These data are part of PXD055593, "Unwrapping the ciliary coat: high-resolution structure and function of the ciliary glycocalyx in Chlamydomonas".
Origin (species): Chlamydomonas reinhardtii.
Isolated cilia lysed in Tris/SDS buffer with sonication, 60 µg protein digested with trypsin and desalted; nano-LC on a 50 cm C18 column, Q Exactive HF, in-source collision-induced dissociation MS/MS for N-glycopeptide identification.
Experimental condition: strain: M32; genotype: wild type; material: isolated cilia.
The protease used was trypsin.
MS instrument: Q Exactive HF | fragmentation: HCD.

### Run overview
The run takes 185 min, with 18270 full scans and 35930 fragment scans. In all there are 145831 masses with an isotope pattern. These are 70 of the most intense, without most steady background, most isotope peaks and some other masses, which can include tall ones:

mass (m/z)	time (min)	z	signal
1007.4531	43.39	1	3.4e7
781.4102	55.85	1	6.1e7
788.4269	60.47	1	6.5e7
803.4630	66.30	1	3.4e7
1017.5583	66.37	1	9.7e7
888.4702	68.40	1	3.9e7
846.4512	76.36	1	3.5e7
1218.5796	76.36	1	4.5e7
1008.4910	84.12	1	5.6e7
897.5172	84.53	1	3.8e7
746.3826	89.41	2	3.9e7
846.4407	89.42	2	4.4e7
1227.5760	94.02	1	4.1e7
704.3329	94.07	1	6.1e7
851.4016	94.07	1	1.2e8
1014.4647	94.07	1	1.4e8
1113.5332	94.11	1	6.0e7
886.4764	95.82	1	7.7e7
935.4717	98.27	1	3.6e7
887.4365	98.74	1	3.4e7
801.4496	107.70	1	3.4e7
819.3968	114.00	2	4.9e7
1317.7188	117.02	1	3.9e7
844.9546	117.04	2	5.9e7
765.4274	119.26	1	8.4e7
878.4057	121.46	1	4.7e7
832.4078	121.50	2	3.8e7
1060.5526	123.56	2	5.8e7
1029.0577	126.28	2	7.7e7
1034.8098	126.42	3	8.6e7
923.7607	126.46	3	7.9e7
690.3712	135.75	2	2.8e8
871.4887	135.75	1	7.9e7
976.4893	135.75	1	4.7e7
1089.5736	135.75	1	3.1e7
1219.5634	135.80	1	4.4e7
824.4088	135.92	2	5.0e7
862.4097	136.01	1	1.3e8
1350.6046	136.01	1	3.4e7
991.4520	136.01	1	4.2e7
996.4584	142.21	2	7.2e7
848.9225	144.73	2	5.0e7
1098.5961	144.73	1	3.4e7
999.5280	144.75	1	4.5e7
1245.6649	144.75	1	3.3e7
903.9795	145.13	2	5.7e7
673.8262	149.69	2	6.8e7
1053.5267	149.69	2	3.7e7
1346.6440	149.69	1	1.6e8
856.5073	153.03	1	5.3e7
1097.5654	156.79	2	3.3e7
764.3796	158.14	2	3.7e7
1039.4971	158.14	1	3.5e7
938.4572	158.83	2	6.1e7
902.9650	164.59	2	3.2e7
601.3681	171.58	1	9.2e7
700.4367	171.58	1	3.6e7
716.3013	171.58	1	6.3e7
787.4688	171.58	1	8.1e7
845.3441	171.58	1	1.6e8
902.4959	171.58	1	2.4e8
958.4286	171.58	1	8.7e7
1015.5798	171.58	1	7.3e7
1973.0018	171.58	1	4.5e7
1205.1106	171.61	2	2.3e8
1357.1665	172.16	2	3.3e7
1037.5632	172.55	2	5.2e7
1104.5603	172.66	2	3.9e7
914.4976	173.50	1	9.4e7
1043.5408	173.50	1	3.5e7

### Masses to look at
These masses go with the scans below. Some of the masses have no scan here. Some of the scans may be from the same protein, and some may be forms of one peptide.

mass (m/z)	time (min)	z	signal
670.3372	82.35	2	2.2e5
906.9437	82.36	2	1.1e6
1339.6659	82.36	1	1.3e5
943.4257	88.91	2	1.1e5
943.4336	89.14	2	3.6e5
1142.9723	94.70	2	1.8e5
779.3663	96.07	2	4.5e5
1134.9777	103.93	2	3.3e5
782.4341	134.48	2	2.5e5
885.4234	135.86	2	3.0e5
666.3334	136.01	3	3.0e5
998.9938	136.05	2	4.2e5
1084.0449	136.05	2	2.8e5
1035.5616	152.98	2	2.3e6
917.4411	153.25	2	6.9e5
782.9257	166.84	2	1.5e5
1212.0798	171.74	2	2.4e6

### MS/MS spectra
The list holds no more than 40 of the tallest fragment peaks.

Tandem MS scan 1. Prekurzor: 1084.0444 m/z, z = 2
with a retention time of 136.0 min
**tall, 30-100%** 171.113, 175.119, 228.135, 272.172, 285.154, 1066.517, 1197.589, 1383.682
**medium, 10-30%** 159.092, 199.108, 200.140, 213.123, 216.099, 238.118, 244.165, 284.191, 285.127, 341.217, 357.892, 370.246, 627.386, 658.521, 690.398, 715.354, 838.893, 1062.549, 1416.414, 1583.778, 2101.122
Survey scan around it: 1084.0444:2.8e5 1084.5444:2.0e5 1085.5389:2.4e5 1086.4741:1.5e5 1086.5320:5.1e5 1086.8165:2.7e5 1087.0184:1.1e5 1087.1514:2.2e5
Peak identities: 175.119 = y1; 1062.549 = y9; 1383.682 = y12; 1583.778 = y14; 171.113 = b2; 285.154 = b3; 200.140 = int NI-CO; 228.135 = int NI; 159.092 = Imm-W
Best hit: VANIWAEPSHNEETLSTLR
How sure: fairly high

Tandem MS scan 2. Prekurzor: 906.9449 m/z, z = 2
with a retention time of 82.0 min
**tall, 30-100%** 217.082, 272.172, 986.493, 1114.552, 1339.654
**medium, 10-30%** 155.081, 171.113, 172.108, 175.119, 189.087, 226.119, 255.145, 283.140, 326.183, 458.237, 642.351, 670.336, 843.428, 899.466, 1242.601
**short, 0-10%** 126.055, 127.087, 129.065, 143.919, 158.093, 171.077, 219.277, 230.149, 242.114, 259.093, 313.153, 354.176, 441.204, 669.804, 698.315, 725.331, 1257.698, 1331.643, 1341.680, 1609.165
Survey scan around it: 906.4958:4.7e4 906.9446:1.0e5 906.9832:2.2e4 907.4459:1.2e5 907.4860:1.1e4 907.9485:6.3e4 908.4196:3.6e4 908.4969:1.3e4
Peak identities: 175.119 = y1; 272.172 = y2; 458.237 = y4; 642.351 = y6; 899.466 = y9; 986.493 = y10; 1114.552 = y12; 1242.601 = y14; 1339.654 = y15; 670.336 = y15 2+; 217.082 = b2; 158.093 = y1-NH3; 255.145 = y2-NH3; 441.204 = y4-NH3; 189.087 = a2; 127.087 = int PG-CO; 129.065 = int GA; 155.081 = int PG; 171.113 = int LG; 226.119 = int PGA; 242.114 = int GSP; 283.140 = int PGAG; 313.153 = int SPGA; 354.176 = int PGAGA
Best hit: SELGSPGAGASGAEALGEPR
How sure: high

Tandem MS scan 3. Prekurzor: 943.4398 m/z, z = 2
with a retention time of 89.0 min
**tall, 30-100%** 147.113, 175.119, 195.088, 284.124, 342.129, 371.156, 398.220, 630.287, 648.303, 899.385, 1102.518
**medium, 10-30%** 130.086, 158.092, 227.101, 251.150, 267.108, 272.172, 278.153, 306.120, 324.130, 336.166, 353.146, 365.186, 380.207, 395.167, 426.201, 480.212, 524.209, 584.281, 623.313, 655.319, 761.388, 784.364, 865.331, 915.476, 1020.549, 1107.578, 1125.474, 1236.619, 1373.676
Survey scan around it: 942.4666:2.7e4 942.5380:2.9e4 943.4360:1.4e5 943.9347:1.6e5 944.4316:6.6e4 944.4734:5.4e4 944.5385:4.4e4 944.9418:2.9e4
Peak identities: 147.113 = y1; 278.153 = y2; 365.186 = y3; 480.212 = y4; 648.303 = y6; 761.388 = y7; 1102.518 = y10; 398.220 = b3; 584.281 = b5; 655.319 = b6; 784.364 = b7; 130.086 = y1-NH3; 630.287 = y6-H2O; 380.207 = b3-H2O; 195.088 = int HG; 227.101 = int EP; 251.150 = int LH; 284.124 = int PAD; 306.120 = int HGE-H2O; 324.130 = int HGE; 342.129 = int PED; 371.156 = int PADS; 395.167 = int HGEA
Best hit: FLHGEAEPEDLPADSMK
How sure: high

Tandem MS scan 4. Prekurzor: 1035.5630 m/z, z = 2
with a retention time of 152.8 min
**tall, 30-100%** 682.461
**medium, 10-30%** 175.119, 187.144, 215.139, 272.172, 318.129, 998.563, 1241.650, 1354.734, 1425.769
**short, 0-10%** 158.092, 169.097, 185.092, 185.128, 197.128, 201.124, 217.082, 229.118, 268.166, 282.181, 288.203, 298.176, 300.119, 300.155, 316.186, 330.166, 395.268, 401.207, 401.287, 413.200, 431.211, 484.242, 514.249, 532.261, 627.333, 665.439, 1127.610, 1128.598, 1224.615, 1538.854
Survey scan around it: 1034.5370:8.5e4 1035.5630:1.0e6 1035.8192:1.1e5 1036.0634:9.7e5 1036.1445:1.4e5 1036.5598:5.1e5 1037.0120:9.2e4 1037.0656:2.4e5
Peak identities: 175.119 = y1; 288.203 = y2; 401.287 = y3; 682.461 = y6; 998.563 = y9; 1127.610 = y10; 1241.650 = y11; 1354.734 = y12; 1425.769 = y13; 1538.854 = y14; 215.139 = b2; 316.186 = b3; 532.261 = b5; 158.092 = y1-NH3; 665.439 = y6-NH3; 1224.615 = y11-NH3; 197.128 = b2-H2O; 298.176 = b3-H2O; 514.249 = b5-H2O; 627.333 = b6-H2O; 187.144 = a2; 169.097 = int PA; 185.128 = int LA; 201.124 = int DL-CO; 217.082 = int TD; 229.118 = int DL; 282.181 = int PAL; 300.119 = int TTD-H2O; 300.155 = int DLA; 318.129 = int TTD; 330.166 = int TDL; 395.268 = int PALL; 431.211 = int LTTD
Best hit: TLTTDLALNESNDPALLLR
How sure: fairly high

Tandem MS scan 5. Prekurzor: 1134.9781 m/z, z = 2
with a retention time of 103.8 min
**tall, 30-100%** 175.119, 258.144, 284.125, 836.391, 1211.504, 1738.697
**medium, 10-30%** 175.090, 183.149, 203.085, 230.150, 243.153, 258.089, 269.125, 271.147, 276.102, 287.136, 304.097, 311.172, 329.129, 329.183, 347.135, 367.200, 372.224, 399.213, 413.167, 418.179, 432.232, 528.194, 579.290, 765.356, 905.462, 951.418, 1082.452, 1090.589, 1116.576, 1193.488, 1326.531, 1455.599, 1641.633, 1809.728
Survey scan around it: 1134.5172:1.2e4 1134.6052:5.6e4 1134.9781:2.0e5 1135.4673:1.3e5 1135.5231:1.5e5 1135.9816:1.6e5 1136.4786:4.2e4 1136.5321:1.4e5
Peak identities: 175.119 = y1; 579.290 = y4; 765.356 = y6; 836.391 = y7; 951.418 = y8; 1082.452 = y9; 1211.504 = y10; 1326.531 = y11; 1641.633 = y14; 1738.697 = y15; 1809.728 = y16; 203.085 = b2; 347.135 = b4; 287.136 = y2-NH3; 1193.488 = y10-H2O; 329.129 = b4-H2O; 175.090 = a2; 258.089 = int MSG-H2O; 258.144 = int SGI; 276.102 = int MSG; 284.125 = int PGE; 329.183 = int SGIA; 413.167 = int PGEE; 528.194 = int PGEED
Best hit: AMSGIAPGEEDEMDAGEQFER
How sure: high

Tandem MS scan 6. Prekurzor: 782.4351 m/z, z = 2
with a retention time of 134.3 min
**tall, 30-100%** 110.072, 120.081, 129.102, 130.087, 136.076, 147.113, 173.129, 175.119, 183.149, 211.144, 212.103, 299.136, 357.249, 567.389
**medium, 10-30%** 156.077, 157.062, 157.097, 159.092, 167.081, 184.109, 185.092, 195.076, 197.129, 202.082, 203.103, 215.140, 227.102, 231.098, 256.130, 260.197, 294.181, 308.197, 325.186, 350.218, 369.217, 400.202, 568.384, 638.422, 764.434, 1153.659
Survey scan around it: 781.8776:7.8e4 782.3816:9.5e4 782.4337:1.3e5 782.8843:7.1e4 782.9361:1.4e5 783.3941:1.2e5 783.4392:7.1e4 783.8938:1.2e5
Peak identities: 147.113 = y1; 260.197 = y2; 357.249 = y3; 567.389 = y5; 638.422 = y6; 211.144 = b2; 325.186 = b3; 129.102 = y1-H2O; 130.087 = y1-NH3; 183.149 = a2; 256.130 = int SAP; 299.136 = int PNS; 308.197 = int PLP; 159.092 = Imm-W
Best hit: LPNSPSGWSAPLPIK
How sure: high

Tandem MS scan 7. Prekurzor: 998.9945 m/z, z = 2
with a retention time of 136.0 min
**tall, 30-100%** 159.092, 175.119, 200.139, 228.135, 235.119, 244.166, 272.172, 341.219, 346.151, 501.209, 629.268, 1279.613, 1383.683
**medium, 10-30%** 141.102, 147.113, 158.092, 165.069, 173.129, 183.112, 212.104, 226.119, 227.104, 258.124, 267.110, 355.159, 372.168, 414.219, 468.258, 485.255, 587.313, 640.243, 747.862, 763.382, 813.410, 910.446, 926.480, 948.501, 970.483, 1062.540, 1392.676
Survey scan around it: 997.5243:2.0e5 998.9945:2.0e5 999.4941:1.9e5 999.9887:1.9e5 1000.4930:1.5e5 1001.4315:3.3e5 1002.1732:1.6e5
Relative to scan 1, this peptide measures about 170.10 Da lighter. The two peak together, so the shorter may have broken off the longer in the ion source. Shared peaks include scan 1's y1, y9 and y12.
Peak identities: 175.119 = y1; 948.501 = y8; 1062.540 = y9; 1383.683 = y12; 228.135 = b2; 414.219 = b3; 485.255 = b4; 158.092 = y1-NH3; 747.862 = y13-H2O 2+; 200.139 = a2; 159.092 = Imm-W
Best hit: NIWAEPSHNEETLSTLR
How sure: fairly high

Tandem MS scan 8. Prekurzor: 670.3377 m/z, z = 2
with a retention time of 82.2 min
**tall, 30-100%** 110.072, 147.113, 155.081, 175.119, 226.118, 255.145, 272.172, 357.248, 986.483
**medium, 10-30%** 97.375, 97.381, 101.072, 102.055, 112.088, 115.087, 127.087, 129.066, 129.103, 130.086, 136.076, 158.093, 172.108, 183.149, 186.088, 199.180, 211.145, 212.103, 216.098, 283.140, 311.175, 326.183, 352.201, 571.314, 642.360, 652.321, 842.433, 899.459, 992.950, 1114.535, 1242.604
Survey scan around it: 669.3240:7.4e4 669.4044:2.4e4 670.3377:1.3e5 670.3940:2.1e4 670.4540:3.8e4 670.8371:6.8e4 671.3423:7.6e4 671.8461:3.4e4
Compared with scan 2, the neutral mass is about 473.21 Da lighter. The two peak together, so the shorter may have broken off the longer in the ion source. Recurring here: scan 2's y1, y2, y6, y9, y10, y12 and y14.
Peak identities: 175.119 = y1; 272.172 = y2; 571.314 = y5; 642.360 = y6; 842.433 = y8; 899.459 = y9; 986.483 = y10; 1114.535 = y12; 1242.604 = y14; 155.081 = b2; 226.118 = b3; 283.140 = b4; 158.093 = y1-NH3; 255.145 = y2-NH3; 127.087 = a2; 101.072 = int GA-CO; 129.066 = int GA; 186.088 = int GAG; 216.098 = int GAS; 102.055 = Imm-E; 112.088 = Imm-R-NH3
Best hit: PGAGASGAEALGEPR
How sure: high

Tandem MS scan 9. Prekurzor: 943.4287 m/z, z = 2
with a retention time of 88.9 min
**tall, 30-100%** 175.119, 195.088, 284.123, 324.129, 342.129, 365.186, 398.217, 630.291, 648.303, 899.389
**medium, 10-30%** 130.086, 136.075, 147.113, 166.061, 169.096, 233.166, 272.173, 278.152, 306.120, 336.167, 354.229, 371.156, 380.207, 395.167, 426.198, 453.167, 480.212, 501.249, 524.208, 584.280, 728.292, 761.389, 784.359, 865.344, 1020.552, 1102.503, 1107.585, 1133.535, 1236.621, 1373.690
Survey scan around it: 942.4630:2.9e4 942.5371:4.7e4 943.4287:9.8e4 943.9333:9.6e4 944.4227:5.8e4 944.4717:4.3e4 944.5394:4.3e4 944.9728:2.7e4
The same precursor as scan 3 and at about the same time. Shared peaks include scan 3's b7, y1, y2, y3, y4, y6, y7 and y10.
Peak identities: 147.113 = y1; 278.152 = y2; 365.186 = y3; 480.212 = y4; 648.303 = y6; 761.389 = y7; 1102.503 = y10; 398.217 = b3; 584.280 = b5; 784.359 = b7; 130.086 = y1-NH3; 630.291 = y6-H2O; 380.207 = b3-H2O; 233.166 = a2; 169.096 = int PA; 195.088 = int HG; 284.123 = int PAD; 306.120 = int HGE-H2O; 324.129 = int HGE; 342.129 = int PED; 371.156 = int PADS; 395.167 = int HGEA
Best hit: FLHGEAEPEDLPADSMK
How sure: fairly high

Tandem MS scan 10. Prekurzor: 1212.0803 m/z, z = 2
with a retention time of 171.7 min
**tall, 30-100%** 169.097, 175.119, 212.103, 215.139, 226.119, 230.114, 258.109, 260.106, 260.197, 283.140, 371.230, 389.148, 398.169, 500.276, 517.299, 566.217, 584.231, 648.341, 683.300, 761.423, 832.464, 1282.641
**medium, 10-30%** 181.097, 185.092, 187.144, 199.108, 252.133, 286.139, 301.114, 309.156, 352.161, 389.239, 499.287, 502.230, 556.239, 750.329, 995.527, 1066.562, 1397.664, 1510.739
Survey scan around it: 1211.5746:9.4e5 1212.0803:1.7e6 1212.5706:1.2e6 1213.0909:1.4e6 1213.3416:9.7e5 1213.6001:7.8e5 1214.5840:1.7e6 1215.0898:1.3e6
Peak identities: 260.197 = y2; 389.239 = y3; 517.299 = y4; 648.341 = y5; 761.423 = y6; 832.464 = y7; 995.527 = y8; 1066.562 = y9; 1282.641 = y11; 1397.664 = y12; 1510.739 = y13; 230.114 = b3; 371.230 = y3-H2O; 499.287 = y4-H2O; 500.276 = y4-NH3; 212.103 = b3-H2O; 309.156 = b4-H2O; 169.097 = int PA; 181.097 = int TP-H2O; 199.108 = int TP; 226.119 = int PAG; 258.109 = int QE; 260.106 = int MQ; 283.140 = int PAGG; 286.139 = int GEV; 301.114 = int AGGD; 389.148 = int MQE; 398.169 = int PAGGD; 502.230 = int LMQE
Best hit: GATPAGGDGEVLDSEAYALMQELK as its M+1 isotope
How sure: high

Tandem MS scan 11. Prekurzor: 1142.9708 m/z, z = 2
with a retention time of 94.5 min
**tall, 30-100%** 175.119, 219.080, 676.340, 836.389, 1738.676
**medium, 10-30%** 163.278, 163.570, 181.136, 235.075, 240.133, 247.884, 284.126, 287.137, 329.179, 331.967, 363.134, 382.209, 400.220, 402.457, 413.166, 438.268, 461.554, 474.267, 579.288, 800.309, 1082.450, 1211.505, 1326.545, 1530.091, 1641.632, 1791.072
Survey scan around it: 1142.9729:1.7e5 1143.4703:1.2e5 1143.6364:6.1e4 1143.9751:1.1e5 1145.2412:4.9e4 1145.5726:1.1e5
Against scan 5, the neutral mass is about 15.99 Da heavier. Shared peaks include that scan's y1, y4, y7, y9, y10, y11, y14 and y15.
Peak identities: 175.119 = y1; 579.288 = y4; 836.389 = y7; 1082.450 = y9; 1211.505 = y10; 1326.545 = y11; 1641.632 = y14; 1738.676 = y15; 219.080 = b2; 363.134 = b4; 287.137 = y2-NH3; 235.075 = int M[+15.9949]S; 284.126 = int PGE; 413.166 = int PGEE
Best hit: AM[+15.9949]SGIAPGEEDEMDAGEQFER
How sure: high

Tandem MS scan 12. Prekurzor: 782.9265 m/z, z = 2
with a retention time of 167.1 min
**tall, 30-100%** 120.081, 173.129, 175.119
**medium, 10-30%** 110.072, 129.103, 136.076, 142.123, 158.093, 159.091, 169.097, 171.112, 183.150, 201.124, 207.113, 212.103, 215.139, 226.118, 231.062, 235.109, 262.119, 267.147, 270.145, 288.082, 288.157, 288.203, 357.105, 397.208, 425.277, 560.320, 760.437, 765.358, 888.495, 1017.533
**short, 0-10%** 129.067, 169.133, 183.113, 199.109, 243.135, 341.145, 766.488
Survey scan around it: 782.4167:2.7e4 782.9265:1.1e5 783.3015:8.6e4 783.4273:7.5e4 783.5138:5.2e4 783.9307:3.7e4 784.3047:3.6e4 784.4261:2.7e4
Peak identities: 175.119 = y1; 560.320 = y5; 760.437 = y7; 888.495 = y8; 1017.533 = y9; 201.124 = b2; 288.157 = b3; 158.093 = y1-NH3; 183.113 = b2-H2O; 270.145 = b3-H2O; 173.129 = a2; 207.113 = int SF-CO; 215.139 = int LE-CO; 235.109 = int SF; 243.135 = int LE; 120.081 = Imm-F
Best hit: SLSFLEQTVNALSR
How sure: high

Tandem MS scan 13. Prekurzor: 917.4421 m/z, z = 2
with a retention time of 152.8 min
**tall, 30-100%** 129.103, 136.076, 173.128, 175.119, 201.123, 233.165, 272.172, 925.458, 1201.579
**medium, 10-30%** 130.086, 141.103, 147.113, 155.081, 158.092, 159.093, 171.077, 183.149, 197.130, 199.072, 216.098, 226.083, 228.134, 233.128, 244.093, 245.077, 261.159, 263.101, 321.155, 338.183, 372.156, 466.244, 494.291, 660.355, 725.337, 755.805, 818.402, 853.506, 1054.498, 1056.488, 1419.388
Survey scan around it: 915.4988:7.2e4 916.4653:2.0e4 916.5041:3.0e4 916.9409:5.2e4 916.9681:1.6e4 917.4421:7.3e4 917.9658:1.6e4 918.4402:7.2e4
Peak identities: 175.119 = y1; 338.183 = y2; 466.244 = y3; 725.337 = y5; 925.458 = y7; 1054.498 = y8; 1201.579 = y9; 261.159 = b2; 158.092 = y1-NH3; 321.155 = y2-NH3; 233.165 = a2; 173.128 = int SL-CO; 201.123 = int SL; 216.098 = int NE-CO; 226.083 = int NE-H2O; 228.134 = int LN; 244.093 = int NE; 136.076 = Imm-Y
Best hit: FLNEQFESLMQQYR as its M+1 isotope
How sure: fairly high

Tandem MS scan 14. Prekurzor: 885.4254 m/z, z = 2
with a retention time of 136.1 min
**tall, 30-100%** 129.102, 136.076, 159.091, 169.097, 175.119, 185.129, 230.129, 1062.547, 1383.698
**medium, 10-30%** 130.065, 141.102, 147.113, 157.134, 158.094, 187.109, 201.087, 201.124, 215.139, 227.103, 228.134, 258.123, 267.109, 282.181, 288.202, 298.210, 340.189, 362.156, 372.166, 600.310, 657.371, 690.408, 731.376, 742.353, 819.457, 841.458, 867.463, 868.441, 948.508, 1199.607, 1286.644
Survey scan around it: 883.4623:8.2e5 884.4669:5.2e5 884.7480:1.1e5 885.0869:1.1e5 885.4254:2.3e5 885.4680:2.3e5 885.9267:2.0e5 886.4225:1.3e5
Compared with scan 7, this peptide measures about 227.14 Da lighter. The peaks in common include scan 7's y1, y8, y9 and y12. Shifted by that mass: that scan's b4 to 258.123 (b2 here).
Peak identities: 175.119 = y1; 288.202 = y2; 690.408 = y6; 819.457 = y7; 948.508 = y8; 1062.547 = y9; 1199.607 = y10; 600.310 = y10 2+; 1286.644 = y11; 1383.698 = y12; 258.123 = b2; 158.094 = y1-NH3; 230.129 = a2; 201.087 = int AE; 201.124 = int LS; 215.139 = int TL; 227.103 = int EP; 159.091 = Imm-W
Best hit: WAEPSHNEETLSTLR
How sure: high

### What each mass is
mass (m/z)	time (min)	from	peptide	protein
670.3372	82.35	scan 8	PGAGASGAEALGEPR	KLP1
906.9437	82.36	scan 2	SELGSPGAGASGAEALGEPR	KLP1
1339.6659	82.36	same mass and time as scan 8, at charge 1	PGAGASGAEALGEPR	KLP1
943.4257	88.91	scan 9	FLHGEAEPEDLPADSMK	KLP1
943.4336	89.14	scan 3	FLHGEAEPEDLPADSMK	KLP1
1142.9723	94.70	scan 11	AM[+15.9949]SGIAPGEEDEMDAGEQFER	KLP1
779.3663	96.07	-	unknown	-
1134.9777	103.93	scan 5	AMSGIAPGEEDEMDAGEQFER	KLP1
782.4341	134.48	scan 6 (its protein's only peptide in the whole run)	LPNSPSGWSAPLPIK	Ysc84 actin-binding domain-containing protein (A0A2K3DW14) (rests on one peptide)
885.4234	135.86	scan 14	WAEPSHNEETLSTLR	KLP1
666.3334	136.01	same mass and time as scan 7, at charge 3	NIWAEPSHNEETLSTLR	KLP1
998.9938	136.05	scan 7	NIWAEPSHNEETLSTLR	KLP1
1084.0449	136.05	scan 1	VANIWAEPSHNEETLSTLR	KLP1
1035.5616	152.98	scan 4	TLTTDLALNESNDPALLLR	KLP1
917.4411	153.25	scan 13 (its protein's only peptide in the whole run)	FLNEQFESLMQQYR as its M+1 isotope	IFT57 (rests on one peptide)
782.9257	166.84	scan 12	SLSFLEQTVNALSR	KLP1
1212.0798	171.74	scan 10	GATPAGGDGEVLDSEAYALMQELK as its M+1 isotope	KLP1

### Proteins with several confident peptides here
- Scans 1, 2, 3, 4, 5, 7, 8, 9, 10, 11, 12 and 14: 10 peptides of Kinesin-like protein KLP1 (KLP1, P46870). These scans cover residues 267-280, 309-327, 334-352, 397-413, 489-508, 613-636 and 695-715 of its 776 residues.